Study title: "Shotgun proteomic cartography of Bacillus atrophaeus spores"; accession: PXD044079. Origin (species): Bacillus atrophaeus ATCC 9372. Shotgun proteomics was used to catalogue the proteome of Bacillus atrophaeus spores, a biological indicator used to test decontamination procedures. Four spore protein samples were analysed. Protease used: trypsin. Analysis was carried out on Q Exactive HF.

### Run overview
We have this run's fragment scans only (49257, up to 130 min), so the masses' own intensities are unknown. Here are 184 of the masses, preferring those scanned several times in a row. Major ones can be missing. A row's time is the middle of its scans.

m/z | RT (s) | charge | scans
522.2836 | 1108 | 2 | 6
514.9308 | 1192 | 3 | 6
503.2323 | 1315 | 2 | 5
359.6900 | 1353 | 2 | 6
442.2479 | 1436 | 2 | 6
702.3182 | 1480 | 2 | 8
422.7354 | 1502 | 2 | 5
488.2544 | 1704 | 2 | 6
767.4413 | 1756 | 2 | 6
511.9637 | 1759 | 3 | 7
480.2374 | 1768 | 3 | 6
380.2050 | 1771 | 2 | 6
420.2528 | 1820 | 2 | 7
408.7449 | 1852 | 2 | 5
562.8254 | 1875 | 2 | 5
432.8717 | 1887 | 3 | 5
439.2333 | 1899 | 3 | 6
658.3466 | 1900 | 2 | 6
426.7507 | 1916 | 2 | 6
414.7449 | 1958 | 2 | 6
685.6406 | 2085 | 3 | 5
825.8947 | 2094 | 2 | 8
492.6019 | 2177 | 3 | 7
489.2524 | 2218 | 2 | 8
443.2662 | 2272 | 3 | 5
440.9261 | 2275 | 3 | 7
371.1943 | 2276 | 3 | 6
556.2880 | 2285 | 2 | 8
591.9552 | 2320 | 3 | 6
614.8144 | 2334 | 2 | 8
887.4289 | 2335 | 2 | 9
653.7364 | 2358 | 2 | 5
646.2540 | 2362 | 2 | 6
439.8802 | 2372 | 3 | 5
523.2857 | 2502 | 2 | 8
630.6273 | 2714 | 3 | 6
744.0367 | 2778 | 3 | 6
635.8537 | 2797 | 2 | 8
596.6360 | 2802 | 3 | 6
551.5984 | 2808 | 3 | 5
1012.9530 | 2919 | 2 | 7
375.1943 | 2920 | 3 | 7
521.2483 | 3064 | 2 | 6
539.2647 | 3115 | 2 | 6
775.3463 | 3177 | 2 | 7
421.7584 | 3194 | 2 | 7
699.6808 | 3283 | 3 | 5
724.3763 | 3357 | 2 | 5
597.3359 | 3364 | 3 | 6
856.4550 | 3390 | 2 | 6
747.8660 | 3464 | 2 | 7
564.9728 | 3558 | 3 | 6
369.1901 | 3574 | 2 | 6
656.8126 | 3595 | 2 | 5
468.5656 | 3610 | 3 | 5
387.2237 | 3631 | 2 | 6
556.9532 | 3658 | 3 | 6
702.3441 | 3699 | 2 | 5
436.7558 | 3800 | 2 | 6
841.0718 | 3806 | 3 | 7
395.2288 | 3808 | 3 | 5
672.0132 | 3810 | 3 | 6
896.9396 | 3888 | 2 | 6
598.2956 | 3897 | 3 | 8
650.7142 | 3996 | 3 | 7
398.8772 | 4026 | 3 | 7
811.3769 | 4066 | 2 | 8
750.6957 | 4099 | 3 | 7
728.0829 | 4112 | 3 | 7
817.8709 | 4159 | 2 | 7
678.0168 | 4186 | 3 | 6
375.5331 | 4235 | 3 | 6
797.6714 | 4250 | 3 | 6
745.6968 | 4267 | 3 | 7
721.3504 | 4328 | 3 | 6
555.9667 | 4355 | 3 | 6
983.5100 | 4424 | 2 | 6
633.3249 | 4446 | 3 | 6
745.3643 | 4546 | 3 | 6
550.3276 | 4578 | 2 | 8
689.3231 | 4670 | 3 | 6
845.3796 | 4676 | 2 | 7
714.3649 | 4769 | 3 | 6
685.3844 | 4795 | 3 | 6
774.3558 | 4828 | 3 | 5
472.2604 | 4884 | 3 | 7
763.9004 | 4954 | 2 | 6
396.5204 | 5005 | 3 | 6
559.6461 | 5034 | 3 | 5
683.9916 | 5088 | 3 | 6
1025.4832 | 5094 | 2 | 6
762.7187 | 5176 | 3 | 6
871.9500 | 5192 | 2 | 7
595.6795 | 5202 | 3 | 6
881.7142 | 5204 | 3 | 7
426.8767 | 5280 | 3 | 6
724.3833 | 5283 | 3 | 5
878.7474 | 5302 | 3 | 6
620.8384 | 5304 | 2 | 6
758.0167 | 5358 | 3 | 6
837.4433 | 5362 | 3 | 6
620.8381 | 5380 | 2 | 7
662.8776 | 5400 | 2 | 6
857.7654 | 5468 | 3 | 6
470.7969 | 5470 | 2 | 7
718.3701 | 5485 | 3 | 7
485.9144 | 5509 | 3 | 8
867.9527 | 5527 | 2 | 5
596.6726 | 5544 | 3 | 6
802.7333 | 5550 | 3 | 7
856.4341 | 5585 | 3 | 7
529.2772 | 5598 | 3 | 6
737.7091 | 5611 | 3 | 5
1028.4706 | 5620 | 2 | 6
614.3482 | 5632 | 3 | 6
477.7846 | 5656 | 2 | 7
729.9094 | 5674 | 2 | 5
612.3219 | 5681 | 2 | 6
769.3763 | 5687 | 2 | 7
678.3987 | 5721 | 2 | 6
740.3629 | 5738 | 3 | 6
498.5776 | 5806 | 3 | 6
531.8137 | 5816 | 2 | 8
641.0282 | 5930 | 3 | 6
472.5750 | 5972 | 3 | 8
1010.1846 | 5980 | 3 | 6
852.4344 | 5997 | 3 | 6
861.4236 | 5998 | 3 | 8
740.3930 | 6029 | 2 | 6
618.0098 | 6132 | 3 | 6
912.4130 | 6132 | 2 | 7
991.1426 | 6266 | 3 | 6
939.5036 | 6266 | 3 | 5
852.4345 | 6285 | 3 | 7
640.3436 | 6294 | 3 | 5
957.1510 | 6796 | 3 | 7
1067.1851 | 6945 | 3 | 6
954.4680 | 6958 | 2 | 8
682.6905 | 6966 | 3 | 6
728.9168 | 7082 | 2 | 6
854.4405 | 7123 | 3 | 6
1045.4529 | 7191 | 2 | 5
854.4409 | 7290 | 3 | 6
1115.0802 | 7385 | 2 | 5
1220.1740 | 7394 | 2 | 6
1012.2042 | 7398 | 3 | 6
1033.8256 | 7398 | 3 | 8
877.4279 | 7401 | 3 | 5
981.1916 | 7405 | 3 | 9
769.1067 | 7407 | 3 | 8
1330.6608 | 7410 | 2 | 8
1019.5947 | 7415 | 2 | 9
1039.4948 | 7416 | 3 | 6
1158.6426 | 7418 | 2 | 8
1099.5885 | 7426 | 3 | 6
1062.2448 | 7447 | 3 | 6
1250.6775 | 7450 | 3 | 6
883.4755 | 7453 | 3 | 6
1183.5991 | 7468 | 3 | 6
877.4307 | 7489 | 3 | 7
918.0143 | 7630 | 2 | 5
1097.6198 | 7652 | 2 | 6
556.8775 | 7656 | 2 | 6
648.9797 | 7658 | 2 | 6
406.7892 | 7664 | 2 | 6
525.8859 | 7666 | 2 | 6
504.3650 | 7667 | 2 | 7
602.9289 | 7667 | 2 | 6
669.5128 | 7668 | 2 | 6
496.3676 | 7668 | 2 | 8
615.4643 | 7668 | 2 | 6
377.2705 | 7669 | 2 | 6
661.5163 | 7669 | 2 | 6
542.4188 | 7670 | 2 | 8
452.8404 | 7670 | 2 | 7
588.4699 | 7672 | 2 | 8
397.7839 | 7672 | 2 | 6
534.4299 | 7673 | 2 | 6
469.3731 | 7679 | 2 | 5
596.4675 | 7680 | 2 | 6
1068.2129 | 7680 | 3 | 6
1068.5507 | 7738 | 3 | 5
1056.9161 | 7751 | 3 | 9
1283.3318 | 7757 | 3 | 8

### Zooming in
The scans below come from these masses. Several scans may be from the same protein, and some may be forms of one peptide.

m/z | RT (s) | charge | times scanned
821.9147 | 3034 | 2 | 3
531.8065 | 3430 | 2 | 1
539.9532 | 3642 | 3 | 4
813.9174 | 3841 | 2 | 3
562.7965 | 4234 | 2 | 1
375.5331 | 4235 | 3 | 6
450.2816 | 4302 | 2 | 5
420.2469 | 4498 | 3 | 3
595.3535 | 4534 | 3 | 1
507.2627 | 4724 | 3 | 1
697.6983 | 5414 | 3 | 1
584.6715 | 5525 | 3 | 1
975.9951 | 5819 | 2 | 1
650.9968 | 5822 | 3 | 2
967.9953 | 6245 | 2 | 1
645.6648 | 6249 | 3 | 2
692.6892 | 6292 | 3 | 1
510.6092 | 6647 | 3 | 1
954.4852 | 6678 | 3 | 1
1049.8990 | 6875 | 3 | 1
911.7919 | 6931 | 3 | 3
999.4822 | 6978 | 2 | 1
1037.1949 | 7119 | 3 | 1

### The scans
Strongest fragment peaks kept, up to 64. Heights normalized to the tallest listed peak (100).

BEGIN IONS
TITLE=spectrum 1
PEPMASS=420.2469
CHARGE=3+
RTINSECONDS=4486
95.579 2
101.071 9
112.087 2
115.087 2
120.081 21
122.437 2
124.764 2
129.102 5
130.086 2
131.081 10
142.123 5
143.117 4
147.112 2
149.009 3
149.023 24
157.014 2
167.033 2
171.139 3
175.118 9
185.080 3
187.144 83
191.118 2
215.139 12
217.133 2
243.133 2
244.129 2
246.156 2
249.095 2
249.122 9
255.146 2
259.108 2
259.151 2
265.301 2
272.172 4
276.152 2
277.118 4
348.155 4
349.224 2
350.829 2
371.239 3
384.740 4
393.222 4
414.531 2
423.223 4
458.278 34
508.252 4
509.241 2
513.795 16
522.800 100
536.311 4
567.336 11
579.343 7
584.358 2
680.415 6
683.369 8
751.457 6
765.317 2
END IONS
Rank 1: TIEFAIGRVPR
Confidence: almost certain, 99%
Protein: Spore cortex lytic enzyme (BATR1942_00375, A0ABN3Z4V8)
Assigned peaks: 522.800 -> y9(2+), 187.144 -> a2, 458.278 -> y8(2+), 120.081 -> immonium F, 513.795 -> y9-H2O(2+), 215.139 -> b2, 567.336 -> y5-NH3, 175.118 -> y1, 249.122 -> internal EF-CO, 579.343 -> y10(2+), 751.457 -> y7-NH3, 680.415 -> y6-NH3, 272.172 -> y2, 277.118 -> internal EF, 348.155 -> internal EFA, 384.740 -> y7(2+), 371.239 -> y3, 584.358 -> y5, 349.224 -> y6(2+), 255.146 -> y2-NH3, 259.108 -> internal EF-H2O, 243.133 -> internal IE, 112.087 -> immonium R-NH3

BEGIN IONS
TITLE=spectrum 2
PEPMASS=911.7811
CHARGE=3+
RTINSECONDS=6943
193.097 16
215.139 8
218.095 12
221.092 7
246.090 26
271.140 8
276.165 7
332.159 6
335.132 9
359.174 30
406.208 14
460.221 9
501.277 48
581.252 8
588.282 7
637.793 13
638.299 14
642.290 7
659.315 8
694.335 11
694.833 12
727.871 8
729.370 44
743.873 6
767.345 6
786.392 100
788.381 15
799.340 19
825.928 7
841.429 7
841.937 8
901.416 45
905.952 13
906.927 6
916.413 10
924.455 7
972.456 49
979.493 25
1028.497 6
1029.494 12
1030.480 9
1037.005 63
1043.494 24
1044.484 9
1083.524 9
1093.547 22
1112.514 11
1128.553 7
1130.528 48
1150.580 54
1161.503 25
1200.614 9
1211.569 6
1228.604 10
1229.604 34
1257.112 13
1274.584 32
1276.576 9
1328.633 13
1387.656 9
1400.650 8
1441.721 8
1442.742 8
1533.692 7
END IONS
Rank 1: GYGGVNIDFEQVSAGDRDLFTGFLR
Confidence: highly likely, 90%
Protein: Spore cortex lytic enzyme (BATR1942_00375, A0ABN3Z4V8)
Assigned peaks: 1037.005 -> y18(2+), 1150.580 -> y20(2+), 979.493 -> y17(2+), 1093.547 -> y19(2+), 193.097 -> a2, 905.952 -> y16(2+), 1257.112 -> y23(2+), 1112.514 -> b21-H2O(2+), 1228.604 -> y22(2+), 335.132 -> b4, 727.871 -> y13(2+), 841.937 -> y15(2+) M+1, 271.140 -> internal GVN, 221.092 -> b2, 841.429 -> y15(2+), 1028.497 -> y18-NH3(2+)

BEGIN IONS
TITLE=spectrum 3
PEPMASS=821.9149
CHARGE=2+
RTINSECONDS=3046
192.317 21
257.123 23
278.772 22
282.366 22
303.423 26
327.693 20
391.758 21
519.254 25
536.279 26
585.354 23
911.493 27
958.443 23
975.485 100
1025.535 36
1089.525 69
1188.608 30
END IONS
Rank 1: AANPTVNPNTLQAGM(ox)K
Confidence: highly likely, 90%
Protein: Spore cortex lytic enzyme (BATR1942_00375, A0ABN3Z4V8)
Assigned peaks: 975.485 -> y9, 1089.525 -> y10, 1025.535 -> y10-CH4SO, 1188.608 -> y11, 911.493 -> y9-CH4SO, 536.279 -> b6-H2O, 257.123 -> b3

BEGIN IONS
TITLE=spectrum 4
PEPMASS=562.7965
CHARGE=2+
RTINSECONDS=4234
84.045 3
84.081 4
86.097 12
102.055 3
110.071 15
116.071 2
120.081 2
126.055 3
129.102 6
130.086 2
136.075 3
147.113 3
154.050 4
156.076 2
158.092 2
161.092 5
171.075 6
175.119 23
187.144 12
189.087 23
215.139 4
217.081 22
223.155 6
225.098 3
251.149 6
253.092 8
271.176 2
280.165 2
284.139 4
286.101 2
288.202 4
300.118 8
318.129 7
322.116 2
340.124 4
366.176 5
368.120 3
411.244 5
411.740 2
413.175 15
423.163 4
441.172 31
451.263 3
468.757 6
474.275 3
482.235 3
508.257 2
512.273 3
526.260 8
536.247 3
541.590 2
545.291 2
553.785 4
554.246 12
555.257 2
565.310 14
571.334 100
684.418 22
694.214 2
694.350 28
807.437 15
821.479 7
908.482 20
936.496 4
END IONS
Rank 1: TSDHIPWLR
Confidence: almost certain, 99%
Protein: Spore cortex lytic enzyme (BATR1942_00375, A0ABN3Z4V8)
Assigned peaks: 571.334 -> y4, 441.172 -> b4, 189.087 -> b2, 175.119 -> y1, 684.418 -> y5, 413.175 -> a4, 110.071 -> immonium H, 86.097 -> immonium L/I, 253.092 -> internal DH, 821.479 -> y6, 251.149 -> internal HI, 171.075 -> b2-H2O, 468.757 -> y7(2+), 223.155 -> internal HI-CO, 411.244 -> y6(2+), 366.176 -> internal DHI, 161.092 -> a2, 288.202 -> y2, 423.163 -> b4-H2O, 284.139 -> internal PW, 553.785 -> p-H2O(2+), 936.496 -> y7, 340.124 -> internal SDH, 536.247 -> b5-H2O, 512.273 -> y8(2+), 225.098 -> internal DH-CO, 474.275 -> y3, 271.176 -> y2-NH3, 322.116 -> internal SDH-H2O, 158.092 -> y1-NH3, 286.101 -> b3-H2O
Apparently also in the isolation window: SETLENYIR, 2+, precursor 562.78. Ions: 217.081 -> b2, 318.129 -> b3, 451.263 -> y3, 565.310 -> y4, 694.350 -> y5, 807.437 -> y6, 908.482 -> y7

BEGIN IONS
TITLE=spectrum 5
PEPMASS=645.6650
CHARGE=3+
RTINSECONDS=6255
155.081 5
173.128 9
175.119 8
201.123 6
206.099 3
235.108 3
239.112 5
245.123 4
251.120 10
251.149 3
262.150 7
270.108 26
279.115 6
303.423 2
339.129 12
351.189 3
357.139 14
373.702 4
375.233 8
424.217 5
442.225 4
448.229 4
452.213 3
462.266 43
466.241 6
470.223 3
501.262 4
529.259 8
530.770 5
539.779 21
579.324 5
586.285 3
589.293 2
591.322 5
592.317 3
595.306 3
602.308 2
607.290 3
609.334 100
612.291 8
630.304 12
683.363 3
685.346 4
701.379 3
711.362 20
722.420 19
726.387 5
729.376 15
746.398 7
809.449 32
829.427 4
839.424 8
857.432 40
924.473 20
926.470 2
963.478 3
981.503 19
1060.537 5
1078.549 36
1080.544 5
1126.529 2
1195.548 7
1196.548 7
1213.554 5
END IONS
Rank 1: MFIHTVQPGDSLFSISR
Confidence: almost certain, 99%
Protein: Spore cortex lytic enzyme (BATR1942_00375, A0ABN3Z4V8)
Assigned peaks: 609.334 -> y5, 462.266 -> y4, 857.432 -> b7, 1078.549 -> y10, 809.449 -> y7, 270.108 -> internal PGD, 539.779 -> y10(2+), 711.362 -> b6-H2O, 924.473 -> y8, 722.420 -> y6, 981.503 -> y9, 729.376 -> b6, 357.139 -> internal PGDS, 630.304 -> b5, 251.120 -> a2, 173.128 -> internal TV-CO, 175.119 -> y1, 375.233 -> y3, 839.424 -> b7-H2O, 612.291 -> b5-H2O, 529.259 -> b4, 1196.548 -> b11-NH3, 1195.548 -> b11-H2O, 262.150 -> y2, 466.241 -> internal HTVQ, 201.123 -> internal TV, 279.115 -> b2, 239.112 -> internal HT, 1213.554 -> b11, 155.081 -> internal PG, 530.770 -> y10-H2O(2+), 1060.537 -> y10-H2O, 591.322 -> y5-H2O, 245.123 -> y2-NH3, 501.262 -> a4, 470.223 -> internal PGDSL, 251.149 -> internal IH, 701.379 -> a6, 607.290 -> b11(2+), 235.108 -> internal FS, 1126.529 -> b10, 602.308 -> a5

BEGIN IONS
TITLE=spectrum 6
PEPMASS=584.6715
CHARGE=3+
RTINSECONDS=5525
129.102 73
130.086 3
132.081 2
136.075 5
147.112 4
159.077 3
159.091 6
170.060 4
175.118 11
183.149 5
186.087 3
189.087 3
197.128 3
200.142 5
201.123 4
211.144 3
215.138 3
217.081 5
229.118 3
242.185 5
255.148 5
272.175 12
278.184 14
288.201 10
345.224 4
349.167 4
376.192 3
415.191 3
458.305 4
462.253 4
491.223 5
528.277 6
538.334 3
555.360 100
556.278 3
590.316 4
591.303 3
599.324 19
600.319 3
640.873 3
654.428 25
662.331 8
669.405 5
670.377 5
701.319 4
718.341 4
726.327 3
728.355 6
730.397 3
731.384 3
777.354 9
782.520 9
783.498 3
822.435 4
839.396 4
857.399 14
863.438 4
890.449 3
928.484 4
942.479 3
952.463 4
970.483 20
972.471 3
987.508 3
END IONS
Rank 1: GGGDKLAEELKVPLLGR
Confidence: almost certain, 99%
Protein: Iron-sulfur cluster carrier protein (BATR1942_19385, A0ABN3ZG69)
Assigned peaks: 555.360 -> y5, 654.428 -> y6, 970.483 -> b10, 278.184 -> y5(2+), 857.399 -> b9, 175.118 -> y1, 782.520 -> y7, 728.355 -> b8, 528.277 -> b6, 183.149 -> internal PL-CO, 242.185 -> internal KL, 669.405 -> y12(2+), 590.316 -> b12-H2O(2+), 952.463 -> b10-H2O, 839.396 -> b9-H2O, 458.305 -> y4, 345.224 -> y3, 415.191 -> b5, 538.334 -> y5-NH3, 197.128 -> internal VP, 211.144 -> internal PL

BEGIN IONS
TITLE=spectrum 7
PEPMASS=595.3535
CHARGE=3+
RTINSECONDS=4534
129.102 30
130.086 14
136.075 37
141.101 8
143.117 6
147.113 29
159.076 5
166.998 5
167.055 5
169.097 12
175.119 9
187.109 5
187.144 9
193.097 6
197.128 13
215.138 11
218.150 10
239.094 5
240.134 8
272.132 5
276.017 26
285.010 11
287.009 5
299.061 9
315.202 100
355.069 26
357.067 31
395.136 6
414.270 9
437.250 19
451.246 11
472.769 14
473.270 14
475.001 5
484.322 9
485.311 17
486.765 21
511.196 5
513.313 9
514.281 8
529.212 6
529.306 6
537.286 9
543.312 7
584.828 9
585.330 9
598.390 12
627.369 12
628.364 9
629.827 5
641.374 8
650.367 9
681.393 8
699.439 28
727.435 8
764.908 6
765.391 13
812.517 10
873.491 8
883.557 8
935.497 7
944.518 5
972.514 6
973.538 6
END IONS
Rank 1: DRLKPAGYALTIAVPAK
Confidence: almost certain, 99%
Protein: Spore cortex lytic enzyme (BATR1942_00375, A0ABN3Z4V8)
Assigned peaks: 315.202 -> y3, 136.075 -> immonium Y, 129.102 -> y1-H2O, 147.113 -> y1, 699.439 -> y7, 486.765 -> b9(2+), 485.311 -> y5, 130.086 -> y1-NH3, 197.128 -> internal VP, 598.390 -> y6, 169.097 -> internal PA, 627.369 -> y13-H2O(2+), 215.138 -> internal LT, 451.246 -> b8(2+), 812.517 -> y8, 218.150 -> y2, 414.270 -> y4, 585.330 -> b11-H2O(2+) M+1, 513.313 -> b4, 187.144 -> internal LT-CO, 584.828 -> b11-H2O(2+), 650.367 -> b12(2+), 141.101 -> internal PA-CO, 681.393 -> b6, 883.557 -> y9, 641.374 -> b12-H2O(2+), 543.312 -> b10(2+), 972.514 -> b9, 272.132 -> b2

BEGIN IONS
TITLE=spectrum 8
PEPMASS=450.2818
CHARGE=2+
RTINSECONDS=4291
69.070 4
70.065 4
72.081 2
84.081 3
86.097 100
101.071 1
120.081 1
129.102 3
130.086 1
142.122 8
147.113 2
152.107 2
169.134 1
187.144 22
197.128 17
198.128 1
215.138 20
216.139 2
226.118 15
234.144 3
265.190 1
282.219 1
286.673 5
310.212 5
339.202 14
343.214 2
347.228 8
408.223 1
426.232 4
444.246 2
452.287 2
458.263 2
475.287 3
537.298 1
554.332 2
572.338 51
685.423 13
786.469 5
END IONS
Rank 1: ITIPQISK
Confidence: almost certain, 99%
Protein: Spore cortex lytic enzyme (BATR1942_00375, A0ABN3Z4V8)
Assigned peaks: 86.097 -> immonium L/I, 572.338 -> y5, 187.144 -> a2, 215.138 -> b2, 197.128 -> b2-H2O, 226.118 -> internal PQ, 339.202 -> internal IPQ, 685.423 -> y6, 347.228 -> y3, 310.212 -> b3-H2O, 286.673 -> y5(2+), 786.469 -> y7, 70.065 -> immonium P, 426.232 -> internal PQIS, 129.102 -> y1-H2O, 84.081 -> immonium K-NH3, 234.144 -> y2, 475.287 -> y4, 216.139 -> b2 M+1, 554.332 -> y5-H2O, 147.113 -> y1, 452.287 -> internal IPQI, 343.214 -> y6(2+), 458.263 -> y4-NH3, 101.071 -> immonium Q, 130.086 -> y1-NH3

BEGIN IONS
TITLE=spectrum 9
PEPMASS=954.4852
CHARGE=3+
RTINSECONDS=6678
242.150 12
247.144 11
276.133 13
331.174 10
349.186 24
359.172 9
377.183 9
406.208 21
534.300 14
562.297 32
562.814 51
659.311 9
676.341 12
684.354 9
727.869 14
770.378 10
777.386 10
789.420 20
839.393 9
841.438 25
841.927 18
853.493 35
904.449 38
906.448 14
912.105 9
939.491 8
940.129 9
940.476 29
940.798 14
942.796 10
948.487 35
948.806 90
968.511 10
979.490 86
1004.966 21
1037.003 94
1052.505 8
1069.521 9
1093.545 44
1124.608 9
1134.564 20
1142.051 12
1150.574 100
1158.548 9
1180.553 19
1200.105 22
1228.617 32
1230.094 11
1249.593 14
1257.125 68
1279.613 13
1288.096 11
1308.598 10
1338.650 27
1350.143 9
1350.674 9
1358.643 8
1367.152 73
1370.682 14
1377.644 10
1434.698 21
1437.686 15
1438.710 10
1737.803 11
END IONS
Relative to scan 2, this peptide measures about 128.11 Da heavier. The peaks in common include that scan's y13(2+), y15(2+), y17(2+), y18(2+), y19(2+), y20(2+), y22(2+) and y23(2+).
Rank 1: KGYGGVNIDFEQVSAGDRDLFTGFLR
Confidence: highly likely, 90%
Protein: Spore cortex lytic enzyme (BATR1942_00375, A0ABN3Z4V8)
Assigned peaks: 1150.574 -> y20(2+), 1037.003 -> y18(2+), 948.806 -> p-NH3(3+), 979.490 -> y17(2+), 1367.152 -> y25(2+), 1257.125 -> y23(2+), 562.814 -> y9(2+), 1093.545 -> y19(2+), 904.449 -> b9, 853.493 -> y7, 948.487 -> p-H2O(3+), 562.297 -> b6, 1228.617 -> y22(2+), 1338.650 -> y24(2+), 841.438 -> y15(2+), 349.186 -> b3, 1200.105 -> y21(2+), 406.208 -> b4, 1004.966 -> b19(2+), 789.420 -> b8, 1180.553 -> b11, 1437.686 -> y13-NH3, 727.869 -> y13(2+), 534.300 -> a6, 1142.051 -> y20-NH3(2+), 676.341 -> b7, 1737.803 -> b17, 1308.598 -> b12, 968.511 -> y8, 331.174 -> b3-H2O, 1124.608 -> y9, 377.183 -> internal YGGV, 659.311 -> b7-NH3, 684.354 -> y12(2+), 1350.674 -> y12-NH3, 1052.505 -> b20-H2O(2+), 1358.643 -> y25-NH3(2+)

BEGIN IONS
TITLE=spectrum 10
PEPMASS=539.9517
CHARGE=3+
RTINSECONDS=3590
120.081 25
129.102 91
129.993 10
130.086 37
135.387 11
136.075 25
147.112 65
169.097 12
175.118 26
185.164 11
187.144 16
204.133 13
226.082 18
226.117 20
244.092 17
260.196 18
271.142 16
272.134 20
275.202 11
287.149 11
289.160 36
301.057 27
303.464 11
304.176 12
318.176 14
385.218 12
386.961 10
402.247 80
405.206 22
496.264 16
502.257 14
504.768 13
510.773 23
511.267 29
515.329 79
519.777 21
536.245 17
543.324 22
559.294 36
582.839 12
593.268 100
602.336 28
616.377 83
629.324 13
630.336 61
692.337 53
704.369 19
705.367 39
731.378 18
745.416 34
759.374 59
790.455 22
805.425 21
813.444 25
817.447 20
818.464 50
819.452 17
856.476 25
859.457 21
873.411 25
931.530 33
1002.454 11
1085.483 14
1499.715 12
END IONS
Rank 1: FRAPSAENETLLNR
Confidence: almost certain, 99%
Protein: Iron-sulfur cluster carrier protein (BATR1942_19385, A0ABN3ZG69)
Assigned peaks: 616.377 -> y5, 402.247 -> y3, 515.329 -> y4, 630.336 -> b6, 759.374 -> b7, 559.294 -> b5, 289.160 -> y2, 745.416 -> y6, 602.336 -> a6, 175.118 -> y1, 120.081 -> immonium F, 873.411 -> b8, 859.457 -> y7, 272.134 -> y2-NH3, 731.378 -> a7, 271.142 -> b5-H2O(2+), 1085.483 -> b10-H2O, 304.176 -> b2, 385.218 -> y3-NH3, 287.149 -> b2-NH3, 1002.454 -> b9

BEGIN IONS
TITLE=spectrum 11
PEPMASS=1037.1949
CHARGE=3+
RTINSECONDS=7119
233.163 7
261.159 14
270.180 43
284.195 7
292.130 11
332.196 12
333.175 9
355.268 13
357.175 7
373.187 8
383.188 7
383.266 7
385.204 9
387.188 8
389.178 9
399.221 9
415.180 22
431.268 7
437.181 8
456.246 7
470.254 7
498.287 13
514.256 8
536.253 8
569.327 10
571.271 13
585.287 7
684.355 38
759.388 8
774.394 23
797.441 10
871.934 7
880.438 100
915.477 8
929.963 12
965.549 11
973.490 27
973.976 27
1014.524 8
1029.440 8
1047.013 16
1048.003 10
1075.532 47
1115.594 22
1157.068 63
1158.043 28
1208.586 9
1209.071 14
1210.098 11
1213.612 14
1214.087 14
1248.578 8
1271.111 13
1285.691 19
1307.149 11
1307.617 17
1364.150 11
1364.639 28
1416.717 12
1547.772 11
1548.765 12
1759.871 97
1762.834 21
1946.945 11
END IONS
Rank 1: VGLIDADIYGFSVPDMMGITVRPTVEGEK
Confidence: almost certain, 99%
Protein: Iron-sulfur cluster carrier protein (BATR1942_19385, A0ABN3ZG69)
Assigned peaks: 880.438 -> y16(2+), 1759.871 -> y16, 1157.068 -> y21(2+), 1075.532 -> y20(2+), 270.180 -> b3, 684.355 -> b7, 973.490 -> y18(2+), 774.394 -> y14(2+), 1115.594 -> y10, 415.180 -> internal IDAD, 1285.691 -> y12, 1047.013 -> y19(2+), 1213.612 -> y22(2+), 498.287 -> b5, 1271.111 -> y23(2+), 355.268 -> a4, 1548.765 -> y14 M+1, 929.963 -> y17(2+), 292.130 -> internal GFS, 1364.150 -> y25(2+), 1547.772 -> y14, 797.441 -> b8, 569.327 -> b6, 399.221 -> internal GLID, 333.175 -> y3, 915.477 -> y8, 759.388 -> y7, 387.188 -> internal TVEG, 871.934 -> y16-NH3(2+), 284.195 -> internal GLI, 383.266 -> b4

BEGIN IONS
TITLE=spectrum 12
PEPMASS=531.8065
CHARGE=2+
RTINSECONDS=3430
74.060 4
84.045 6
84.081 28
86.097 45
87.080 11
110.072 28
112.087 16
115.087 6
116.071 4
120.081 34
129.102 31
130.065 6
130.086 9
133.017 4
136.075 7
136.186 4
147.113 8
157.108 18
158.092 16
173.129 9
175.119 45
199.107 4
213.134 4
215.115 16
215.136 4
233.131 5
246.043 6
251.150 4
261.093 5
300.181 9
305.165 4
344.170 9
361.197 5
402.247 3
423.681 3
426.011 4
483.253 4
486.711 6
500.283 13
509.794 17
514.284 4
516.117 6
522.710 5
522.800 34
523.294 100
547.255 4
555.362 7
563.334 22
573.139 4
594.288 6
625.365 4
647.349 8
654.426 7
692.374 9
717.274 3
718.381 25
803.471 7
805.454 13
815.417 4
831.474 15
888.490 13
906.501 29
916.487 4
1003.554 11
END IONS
Rank 1: RTIEFAIGR
Confidence: almost certain, 99%
Protein: Spore cortex lytic enzyme (BATR1942_00375, A0ABN3Z4V8)
Assigned peaks: 523.294 -> p-NH3(2+), 175.119 -> y1, 86.097 -> immonium L/I, 120.081 -> immonium F, 522.800 -> p-H2O(2+), 906.501 -> y8, 718.381 -> b6, 563.334 -> y5, 157.108 -> y1-H2O, 158.092 -> y1-NH3, 112.087 -> immonium R-NH3, 215.115 -> y2-NH3, 831.474 -> b7, 888.490 -> b8, 500.283 -> b4, 805.454 -> y7, 692.374 -> y6, 647.349 -> b5, 803.471 -> a7, 84.045 -> immonium E-H2O, 483.253 -> b4-NH3, 74.060 -> immonium T

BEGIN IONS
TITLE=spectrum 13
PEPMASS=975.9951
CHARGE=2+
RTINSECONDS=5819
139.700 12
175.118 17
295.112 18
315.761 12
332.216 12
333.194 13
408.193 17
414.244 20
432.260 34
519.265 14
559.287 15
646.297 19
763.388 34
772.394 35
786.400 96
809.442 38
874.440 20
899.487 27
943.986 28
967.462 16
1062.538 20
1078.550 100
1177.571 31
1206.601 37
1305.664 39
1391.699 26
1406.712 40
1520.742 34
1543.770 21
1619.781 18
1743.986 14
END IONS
Against scan 5, this peptide measures about 16.00 Da heavier. The peaks in common include that scan's y1, y7 and y10. Shifted by that mass: that scan's b2 to 295.112, b5 to 646.297.
Rank 1: M(ox)FIHTVQPGDSLFSISR
Confidence: almost certain, 99%
Protein: Spore cortex lytic enzyme (BATR1942_00375, A0ABN3Z4V8)
Assigned peaks: 1078.550 -> y10, 1406.712 -> y13, 1305.664 -> y12, 809.442 -> y7, 1206.601 -> y11, 772.394 -> y14(2+), 763.388 -> y14-H2O(2+), 943.986 -> p-CH4SO(2+), 1543.770 -> y14, 646.297 -> b5, 295.112 -> b2, 408.193 -> b3, 175.118 -> y1, 967.462 -> p-NH3(2+)

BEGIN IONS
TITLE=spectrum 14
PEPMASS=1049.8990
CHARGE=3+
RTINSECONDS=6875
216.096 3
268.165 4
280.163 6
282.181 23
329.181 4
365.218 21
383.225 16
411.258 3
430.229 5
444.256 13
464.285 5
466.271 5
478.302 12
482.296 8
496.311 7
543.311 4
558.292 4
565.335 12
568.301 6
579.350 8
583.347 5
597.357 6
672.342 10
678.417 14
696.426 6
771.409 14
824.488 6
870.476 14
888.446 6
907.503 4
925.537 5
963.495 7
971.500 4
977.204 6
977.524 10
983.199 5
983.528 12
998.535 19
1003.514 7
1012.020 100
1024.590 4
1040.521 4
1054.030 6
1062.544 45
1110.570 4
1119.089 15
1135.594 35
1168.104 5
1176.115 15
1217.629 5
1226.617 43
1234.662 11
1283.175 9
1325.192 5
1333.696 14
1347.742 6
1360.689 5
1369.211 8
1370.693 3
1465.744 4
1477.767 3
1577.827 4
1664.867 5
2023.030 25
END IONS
Rank 1: VTPLATITNLTPGGFSTELVHQVVNNPTAR
Confidence: almost certain, 99%
Protein: Spore cortex lytic enzyme (BATR1942_00375, A0ABN3Z4V8)
Assigned peaks: 1012.020 -> y19(2+), 1062.544 -> y20(2+), 1226.617 -> y23(2+), 1135.594 -> y10, 2023.030 -> y19, 282.181 -> internal PLA, 998.535 -> y9, 383.225 -> internal TPLA, 1176.115 -> y22(2+), 1119.089 -> y21(2+), 1333.696 -> y25(2+), 870.476 -> y8, 771.409 -> y7, 678.417 -> b7-H2O, 444.256 -> y4, 565.335 -> b6-H2O, 1234.662 -> y11, 672.342 -> y6, 1283.175 -> y24(2+), 1369.211 -> y26(2+), 482.296 -> b5, 963.495 -> y18(2+), 1003.514 -> y19-NH3(2+), 496.311 -> internal PLATI, 597.357 -> internal PLATIT, 1347.742 -> y12, 696.426 -> b7, 280.163 -> b3-H2O, 568.301 -> y10(2+), 1054.030 -> y20-NH3(2+), 430.229 -> internal TITN, 464.285 -> b5-H2O, 1217.629 -> y11-NH3, 1325.192 -> y25-NH3(2+), 1664.867 -> y15, 583.347 -> b6, 1360.689 -> y26-NH3(2+), 558.292 -> y5, 329.181 -> internal ITN, 1110.570 -> y21-NH3(2+), 1577.827 -> y14, 216.096 -> internal TN, 411.258 -> b4

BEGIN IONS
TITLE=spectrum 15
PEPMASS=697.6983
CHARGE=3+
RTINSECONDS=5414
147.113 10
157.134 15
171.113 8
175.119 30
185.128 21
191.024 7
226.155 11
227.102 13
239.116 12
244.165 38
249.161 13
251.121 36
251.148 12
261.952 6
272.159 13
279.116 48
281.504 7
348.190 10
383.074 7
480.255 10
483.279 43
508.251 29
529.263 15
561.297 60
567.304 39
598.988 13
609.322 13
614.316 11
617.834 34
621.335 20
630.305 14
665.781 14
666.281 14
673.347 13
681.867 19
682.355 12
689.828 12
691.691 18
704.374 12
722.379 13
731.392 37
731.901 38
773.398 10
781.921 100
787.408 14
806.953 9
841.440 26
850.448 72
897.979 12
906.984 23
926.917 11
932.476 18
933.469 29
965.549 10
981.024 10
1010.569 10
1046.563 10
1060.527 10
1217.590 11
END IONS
Relative to scan 5, this peptide measures about 156.10 Da heavier. Shared peaks include that scan's b2, b4, b5 and y1. Moved by the same mass, divided by the ion's charge: scan 5's y7 to 965.549 (y8 here), y10(2+) to 617.834 (y11(2+) here).
Rank 1: MFIHTVQPGDSLFSISRR
Confidence: highly likely, 90%
Protein: Spore cortex lytic enzyme (BATR1942_00375, A0ABN3Z4V8)
Assigned peaks: 781.921 -> y14(2+), 850.448 -> y15(2+), 279.116 -> b2, 483.279 -> y8(2+), 567.304 -> y15(3+), 731.392 -> y13(2+), 251.121 -> a2, 617.834 -> y11(2+), 175.119 -> y1, 841.440 -> y15-H2O(2+), 906.984 -> y16(2+), 681.867 -> y12(2+), 691.691 -> p-H2O(3+), 529.263 -> b4, 630.305 -> b5, 673.347 -> y12-NH3(2+), 609.322 -> y11-NH3(2+), 722.379 -> y13-H2O(2+), 251.148 -> internal IH, 897.979 -> y16-H2O(2+), 239.116 -> internal HT, 773.398 -> y14-NH3(2+), 965.549 -> y8, 348.190 -> internal SLF

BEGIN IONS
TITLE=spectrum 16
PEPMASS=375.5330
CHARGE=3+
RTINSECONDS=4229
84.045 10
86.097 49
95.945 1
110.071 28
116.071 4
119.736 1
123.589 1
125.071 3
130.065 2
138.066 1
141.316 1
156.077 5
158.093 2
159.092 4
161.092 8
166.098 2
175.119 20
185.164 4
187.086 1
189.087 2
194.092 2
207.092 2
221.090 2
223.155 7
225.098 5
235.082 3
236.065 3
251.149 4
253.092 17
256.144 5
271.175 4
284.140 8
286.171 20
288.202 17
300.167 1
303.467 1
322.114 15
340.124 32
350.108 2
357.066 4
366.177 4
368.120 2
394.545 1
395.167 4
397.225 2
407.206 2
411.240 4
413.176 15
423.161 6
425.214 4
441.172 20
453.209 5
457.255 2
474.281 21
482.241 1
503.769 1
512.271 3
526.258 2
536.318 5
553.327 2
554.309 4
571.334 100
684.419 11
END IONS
The same neutral mass as scan 4, in a different charge state and at about the same time. Shared peaks include that scan's b4, y1, y2, y3, y4, y5, y6(2+) and y8(2+).
Rank 1: TSDHIPWLR
Confidence: almost certain, 99%
Protein: Spore cortex lytic enzyme (BATR1942_00375, A0ABN3Z4V8)
Assigned peaks: 571.334 -> y4, 86.097 -> immonium L/I, 340.124 -> internal SDH, 110.071 -> immonium H, 474.281 -> y3, 286.171 -> y4(2+), 175.119 -> y1, 441.172 -> b4, 288.202 -> y2, 253.092 -> internal DH, 413.176 -> a4, 322.114 -> internal SDH-H2O, 684.419 -> y5, 284.140 -> internal PW, 161.092 -> a2, 223.155 -> internal HI-CO, 423.161 -> b4-H2O, 225.098 -> internal DH-CO, 453.209 -> internal SDHI, 256.144 -> internal PW-CO, 366.177 -> internal DHI, 251.149 -> internal HI, 159.092 -> immonium W, 554.309 -> y4-NH3, 271.175 -> y2-NH3, 411.240 -> y6(2+), 512.271 -> y8(2+), 553.327 -> y4-H2O, 397.225 -> internal IPW, 189.087 -> b2, 158.093 -> y1-NH3, 457.255 -> y3-NH3, 221.090 -> b4(2+)

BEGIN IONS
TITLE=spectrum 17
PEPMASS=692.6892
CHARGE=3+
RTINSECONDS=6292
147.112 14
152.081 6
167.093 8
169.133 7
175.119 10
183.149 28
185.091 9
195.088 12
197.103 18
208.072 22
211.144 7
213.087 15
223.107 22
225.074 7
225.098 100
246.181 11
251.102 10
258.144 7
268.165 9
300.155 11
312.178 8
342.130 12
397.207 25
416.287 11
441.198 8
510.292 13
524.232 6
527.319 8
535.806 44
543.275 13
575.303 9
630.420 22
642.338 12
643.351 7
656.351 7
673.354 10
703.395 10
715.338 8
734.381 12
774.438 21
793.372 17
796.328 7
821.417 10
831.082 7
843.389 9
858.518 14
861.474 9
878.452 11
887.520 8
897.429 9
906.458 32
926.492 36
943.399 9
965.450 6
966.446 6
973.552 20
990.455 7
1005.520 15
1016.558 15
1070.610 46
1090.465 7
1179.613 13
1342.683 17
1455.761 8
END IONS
Rank 1: SHPIGEIYYEIAKEVAEK
Confidence: highly likely, 90%
Protein: Iron-sulfur cluster carrier protein (BATR1942_19385, A0ABN3ZG69)
Assigned peaks: 225.098 -> b2, 926.492 -> y16(2+), 397.207 -> internal PIGE, 774.438 -> y7, 197.103 -> a2, 1342.683 -> y11, 1016.558 -> y9, 147.112 -> y1, 1179.613 -> y10, 510.292 -> internal PIGEI, 734.381 -> b7, 300.155 -> internal IGE, 821.417 -> y14(2+), 703.395 -> y6, 673.354 -> internal PIGEIY, 268.165 -> internal PIG, 575.303 -> y5, 897.429 -> b8, 1455.761 -> y12, 887.520 -> y8, 258.144 -> y2-H2O

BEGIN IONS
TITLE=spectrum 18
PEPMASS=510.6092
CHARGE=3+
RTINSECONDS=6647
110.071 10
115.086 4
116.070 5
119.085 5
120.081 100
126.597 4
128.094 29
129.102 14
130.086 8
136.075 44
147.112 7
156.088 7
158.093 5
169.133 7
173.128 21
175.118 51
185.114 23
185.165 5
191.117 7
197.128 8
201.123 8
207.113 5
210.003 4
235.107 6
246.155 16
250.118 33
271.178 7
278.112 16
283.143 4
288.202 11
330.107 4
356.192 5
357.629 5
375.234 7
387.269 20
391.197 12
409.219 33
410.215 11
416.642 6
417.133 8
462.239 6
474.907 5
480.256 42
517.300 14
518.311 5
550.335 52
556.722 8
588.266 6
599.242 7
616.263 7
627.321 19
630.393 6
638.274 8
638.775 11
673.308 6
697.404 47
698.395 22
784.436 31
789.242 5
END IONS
Rank 1: NYLAGNLSFYVIR
Confidence: almost certain, 99%
Protein: Spore cortex lytic enzyme (BATR1942_00375, A0ABN3Z4V8)
Assigned peaks: 120.081 -> immonium F, 550.335 -> y4, 175.118 -> y1, 697.404 -> y5, 136.075 -> immonium Y, 250.118 -> a2, 784.436 -> y6, 173.128 -> internal LS-CO, 387.269 -> y3, 278.112 -> b2, 391.197 -> b3, 288.202 -> y2, 201.123 -> internal LS, 271.178 -> y2-NH3, 616.263 -> b6-NH3, 235.107 -> internal SF, 462.239 -> b4, 207.113 -> internal SF-CO, 356.192 -> internal LAGN, 158.093 -> y1-NH3

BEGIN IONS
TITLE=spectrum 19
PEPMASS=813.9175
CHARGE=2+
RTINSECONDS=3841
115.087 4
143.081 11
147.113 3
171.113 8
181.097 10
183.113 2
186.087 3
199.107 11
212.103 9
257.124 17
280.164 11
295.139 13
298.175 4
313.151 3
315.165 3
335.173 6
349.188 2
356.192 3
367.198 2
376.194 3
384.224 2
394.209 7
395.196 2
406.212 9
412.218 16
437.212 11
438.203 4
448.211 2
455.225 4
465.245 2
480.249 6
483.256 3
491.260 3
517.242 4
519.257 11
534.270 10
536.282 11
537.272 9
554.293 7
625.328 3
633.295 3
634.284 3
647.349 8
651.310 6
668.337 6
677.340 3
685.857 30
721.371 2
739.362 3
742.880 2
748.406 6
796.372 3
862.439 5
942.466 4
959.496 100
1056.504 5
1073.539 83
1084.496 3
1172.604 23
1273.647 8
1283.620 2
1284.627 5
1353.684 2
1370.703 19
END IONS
Compared with scan 3, this peptide measures about 15.99 Da lighter. Recurring here: that scan's b3. Shifted by that mass: that scan's y9 to 959.496, y10 to 1073.539, y11 to 1172.604.
Rank 1: AANPTVNPNTLQAGMK
Confidence: almost certain, 99%
Protein: Spore cortex lytic enzyme (BATR1942_00375, A0ABN3Z4V8)
Assigned peaks: 959.496 -> y9, 1073.539 -> y10, 685.857 -> y13(2+), 1172.604 -> y11, 1370.703 -> y13, 257.124 -> b3, 412.218 -> internal NPTV, 295.139 -> internal NPT-H2O, 199.107 -> internal PT, 437.212 -> b5-H2O, 280.164 -> internal PTV-H2O, 143.081 -> b2, 536.282 -> b6-H2O, 534.270 -> y5, 181.097 -> internal PT-H2O, 406.212 -> y4, 537.272 -> y10(2+), 212.103 -> internal NP, 1273.647 -> y12, 171.113 -> internal PT-CO, 647.349 -> y6, 554.293 -> b6, 748.406 -> y7, 480.249 -> y9(2+), 668.337 -> b7, 335.173 -> y3, 651.310 -> b7-NH3, 862.439 -> y8, 1056.504 -> y10-NH3, 438.203 -> b5-NH3, 115.087 -> a2, 942.466 -> y9-NH3, 517.242 -> y5-NH3, 455.225 -> b5, 298.175 -> internal PTV, 625.328 -> internal PNTLQA, 313.151 -> internal NPT, 186.087 -> internal AN, 315.165 -> internal TVN, 147.113 -> y1, 677.340 -> y13-NH3(2+), 742.880 -> y14(2+), 1353.684 -> y13-NH3

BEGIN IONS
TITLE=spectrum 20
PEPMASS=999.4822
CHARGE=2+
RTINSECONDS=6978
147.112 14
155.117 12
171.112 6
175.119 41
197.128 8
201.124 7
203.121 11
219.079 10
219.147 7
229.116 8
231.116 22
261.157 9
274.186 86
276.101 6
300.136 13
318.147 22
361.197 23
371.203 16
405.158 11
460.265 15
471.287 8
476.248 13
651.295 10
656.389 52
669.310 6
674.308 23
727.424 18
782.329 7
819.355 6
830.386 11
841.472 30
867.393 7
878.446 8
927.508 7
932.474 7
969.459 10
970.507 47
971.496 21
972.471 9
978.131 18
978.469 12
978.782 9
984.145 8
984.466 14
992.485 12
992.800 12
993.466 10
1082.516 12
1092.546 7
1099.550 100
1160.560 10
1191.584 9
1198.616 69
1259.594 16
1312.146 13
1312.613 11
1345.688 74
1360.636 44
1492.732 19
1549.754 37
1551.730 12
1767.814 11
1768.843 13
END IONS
Rank 1: VMSMGFFVEENAPVVWR
Confidence: almost certain, 99%
Protein: Iron-sulfur cluster carrier protein (BATR1942_19385, A0ABN3ZG69)
Assigned peaks: 1099.550 -> y9, 1345.688 -> y11, 1198.616 -> y10, 656.389 -> y5, 970.507 -> y8, 175.119 -> y1, 841.472 -> y7, 361.197 -> y2, 231.116 -> b2, 318.147 -> b3, 727.424 -> y6, 460.265 -> y3, 300.136 -> b3-H2O, 1082.516 -> y9-NH3, 203.121 -> a2, 219.079 -> internal MS, 197.128 -> internal PV, 229.116 -> internal VE, 782.329 -> b7-H2O, 201.124 -> internal VE-CO, 276.101 -> internal SMG

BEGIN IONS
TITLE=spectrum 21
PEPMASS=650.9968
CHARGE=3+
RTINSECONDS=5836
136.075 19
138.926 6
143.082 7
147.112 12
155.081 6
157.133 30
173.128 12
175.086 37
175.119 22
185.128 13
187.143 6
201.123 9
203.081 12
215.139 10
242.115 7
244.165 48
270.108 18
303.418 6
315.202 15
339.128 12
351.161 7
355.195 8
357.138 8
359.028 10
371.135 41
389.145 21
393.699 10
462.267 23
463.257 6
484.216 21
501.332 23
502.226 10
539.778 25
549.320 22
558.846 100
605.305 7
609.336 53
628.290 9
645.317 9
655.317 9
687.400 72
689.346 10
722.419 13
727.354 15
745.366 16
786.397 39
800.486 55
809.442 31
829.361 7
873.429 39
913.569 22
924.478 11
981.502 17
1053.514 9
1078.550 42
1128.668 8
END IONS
Relative to scan 5, this peptide measures about 16.00 Da heavier. The peaks in common include scan 5's y1, y4, y5, y6, y8, y9, y10 and y10(2+). Shifted by that mass: scan 5's b6 to 745.366, b7 to 873.429.
Rank 1: M(ox)FIHTVQPGDSLFSISR
Confidence: almost certain, 99%
Protein: Spore cortex lytic enzyme (BATR1942_00375, A0ABN3Z4V8)
Assigned peaks: 609.336 -> y5, 1078.550 -> y10, 873.429 -> b7, 539.778 -> y10(2+), 462.267 -> y4, 175.119 -> y1, 270.108 -> internal PGD, 981.502 -> y9, 745.366 -> b6, 727.354 -> b6-H2O, 722.419 -> y6, 924.478 -> y8, 628.290 -> b5-H2O, 645.317 -> p-NH3(3+), 357.138 -> internal PGDS

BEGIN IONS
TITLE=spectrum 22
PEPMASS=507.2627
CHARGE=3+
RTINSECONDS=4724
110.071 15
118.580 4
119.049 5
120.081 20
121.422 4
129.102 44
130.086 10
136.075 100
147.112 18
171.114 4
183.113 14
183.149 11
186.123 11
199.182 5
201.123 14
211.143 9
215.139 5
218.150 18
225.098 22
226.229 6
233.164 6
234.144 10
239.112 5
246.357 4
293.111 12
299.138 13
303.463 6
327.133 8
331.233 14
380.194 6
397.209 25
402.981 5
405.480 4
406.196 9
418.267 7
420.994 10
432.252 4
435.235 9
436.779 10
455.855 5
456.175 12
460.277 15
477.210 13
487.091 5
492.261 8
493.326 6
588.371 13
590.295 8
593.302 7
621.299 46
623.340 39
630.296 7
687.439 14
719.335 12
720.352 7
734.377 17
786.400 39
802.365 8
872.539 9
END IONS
Relative to scan 17, the neutral mass is about 556.28 Da lighter. Recurring here: that scan's b2, b7 and y1. Moved by the same mass: that scan's y8 to 331.233 (y3 here), y9 to 460.277 (y4 here), y10 to 623.340 (y5 here), y11 to 786.400 (y6 here).
Rank 1: SHPIGEIYYEIAK
Confidence: almost certain, 99%
Protein: Iron-sulfur cluster carrier protein (BATR1942_19385, A0ABN3ZG69)
Assigned peaks: 136.075 -> immonium Y, 621.299 -> b6, 129.102 -> y1-H2O, 786.400 -> y6, 623.340 -> y5, 397.209 -> internal PIGE, 225.098 -> b2, 218.150 -> y2, 147.112 -> y1, 734.377 -> b7, 460.277 -> y4, 110.071 -> immonium H, 201.123 -> y2-NH3, 331.233 -> y3, 299.138 -> internal YY-CO, 293.111 -> internal YE, 456.175 -> internal YYE, 183.149 -> internal PI-CO, 130.086 -> y1-NH3, 211.143 -> internal PI, 435.235 -> b4, 406.196 -> internal EIY, 492.261 -> b5, 327.133 -> internal YY, 593.302 -> a6, 171.114 -> internal IG

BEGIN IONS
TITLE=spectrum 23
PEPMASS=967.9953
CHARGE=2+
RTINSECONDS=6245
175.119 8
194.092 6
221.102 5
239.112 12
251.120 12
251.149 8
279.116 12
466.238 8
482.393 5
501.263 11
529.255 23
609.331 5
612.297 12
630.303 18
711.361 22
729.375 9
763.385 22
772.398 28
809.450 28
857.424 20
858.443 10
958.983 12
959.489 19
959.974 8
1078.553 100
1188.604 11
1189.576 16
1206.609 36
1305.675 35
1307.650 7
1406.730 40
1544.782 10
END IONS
Same neutral mass as scan 5, at another charge and at about the same time. Shared peaks include that scan's b4, b5, b6, b7, y1, y5, y7 and y10.
Rank 1: MFIHTVQPGDSLFSISR
Confidence: almost certain, 99%
Protein: Spore cortex lytic enzyme (BATR1942_00375, A0ABN3Z4V8)
Assigned peaks: 1078.553 -> y10, 1406.730 -> y13, 1206.609 -> y11, 1305.675 -> y12, 772.398 -> y14(2+), 809.450 -> y7, 529.255 -> b4, 711.361 -> b6-H2O, 763.385 -> y14-H2O(2+), 857.424 -> b7, 959.489 -> p-NH3(2+), 630.303 -> b5, 1189.576 -> y11-NH3, 251.120 -> a2, 612.297 -> b5-H2O, 279.116 -> b2, 239.112 -> internal HT, 958.983 -> p-H2O(2+), 501.263 -> a4, 1188.604 -> y11-H2O, 729.375 -> b6, 251.149 -> internal IH, 175.119 -> y1, 466.238 -> internal HTVQ, 221.102 -> internal HT-H2O, 609.331 -> y5

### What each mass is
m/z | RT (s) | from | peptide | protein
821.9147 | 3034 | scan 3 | AANPTVNPNTLQAGM(ox)K | Spore cortex lytic enzyme (A0ABN3Z4V8)
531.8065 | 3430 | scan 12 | RTIEFAIGR | Spore cortex lytic enzyme (A0ABN3Z4V8)
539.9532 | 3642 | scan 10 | FRAPSAENETLLNR | Iron-sulfur cluster carrier protein (A0ABN3ZG69)
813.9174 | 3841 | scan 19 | AANPTVNPNTLQAGMK | Spore cortex lytic enzyme (A0ABN3Z4V8)
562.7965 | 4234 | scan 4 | TSDHIPWLR | Spore cortex lytic enzyme (A0ABN3Z4V8)
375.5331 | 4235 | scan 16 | TSDHIPWLR | Spore cortex lytic enzyme (A0ABN3Z4V8)
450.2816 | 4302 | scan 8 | ITIPQISK | Spore cortex lytic enzyme (A0ABN3Z4V8)
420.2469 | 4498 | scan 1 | TIEFAIGRVPR | Spore cortex lytic enzyme (A0ABN3Z4V8)
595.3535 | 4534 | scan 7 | DRLKPAGYALTIAVPAK | Spore cortex lytic enzyme (A0ABN3Z4V8)
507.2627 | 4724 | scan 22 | SHPIGEIYYEIAK | Iron-sulfur cluster carrier protein (A0ABN3ZG69)
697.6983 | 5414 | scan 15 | MFIHTVQPGDSLFSISRR | Spore cortex lytic enzyme (A0ABN3Z4V8)
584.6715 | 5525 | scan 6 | GGGDKLAEELKVPLLGR | Iron-sulfur cluster carrier protein (A0ABN3ZG69)
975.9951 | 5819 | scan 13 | M(ox)FIHTVQPGDSLFSISR | Spore cortex lytic enzyme (A0ABN3Z4V8)
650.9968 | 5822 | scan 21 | M(ox)FIHTVQPGDSLFSISR | Spore cortex lytic enzyme (A0ABN3Z4V8)
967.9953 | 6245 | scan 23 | MFIHTVQPGDSLFSISR | Spore cortex lytic enzyme (A0ABN3Z4V8)
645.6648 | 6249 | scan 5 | MFIHTVQPGDSLFSISR | Spore cortex lytic enzyme (A0ABN3Z4V8)
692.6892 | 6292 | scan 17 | SHPIGEIYYEIAKEVAEK | Iron-sulfur cluster carrier protein (A0ABN3ZG69)
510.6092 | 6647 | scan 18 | NYLAGNLSFYVIR | Spore cortex lytic enzyme (A0ABN3Z4V8)
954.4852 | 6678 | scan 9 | KGYGGVNIDFEQVSAGDRDLFTGFLR | Spore cortex lytic enzyme (A0ABN3Z4V8)
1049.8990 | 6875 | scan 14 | VTPLATITNLTPGGFSTELVHQVVNNPTAR | Spore cortex lytic enzyme (A0ABN3Z4V8)
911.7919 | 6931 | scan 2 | GYGGVNIDFEQVSAGDRDLFTGFLR | Spore cortex lytic enzyme (A0ABN3Z4V8)
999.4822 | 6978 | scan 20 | VMSMGFFVEENAPVVWR | Iron-sulfur cluster carrier protein (A0ABN3ZG69)
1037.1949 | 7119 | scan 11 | VGLIDADIYGFSVPDMMGITVRPTVEGEK | Iron-sulfur cluster carrier protein (A0ABN3ZG69)

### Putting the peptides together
- Scans 1, 2, 3, 4, 5, 7, 8, 9, 12, 13, 14, 15, 16, 18, 19, 21 and 23: 12 peptides of Spore cortex lytic enzyme (BATR1942_00375, A0ABN3Z4V8). These scans cover residues 1-18, 74-110, 160-189, 203-228, 232-257 and 296-307 of its 421 residues.
- Scans 6, 10, 11, 17, 20 and 22: 6 peptides of Iron-sulfur cluster carrier protein (BATR1942_19385, A0ABN3ZG69). These scans cover residues 89-102, 138-166, 177-193, 293-309 and 330-347 of its 352 residues.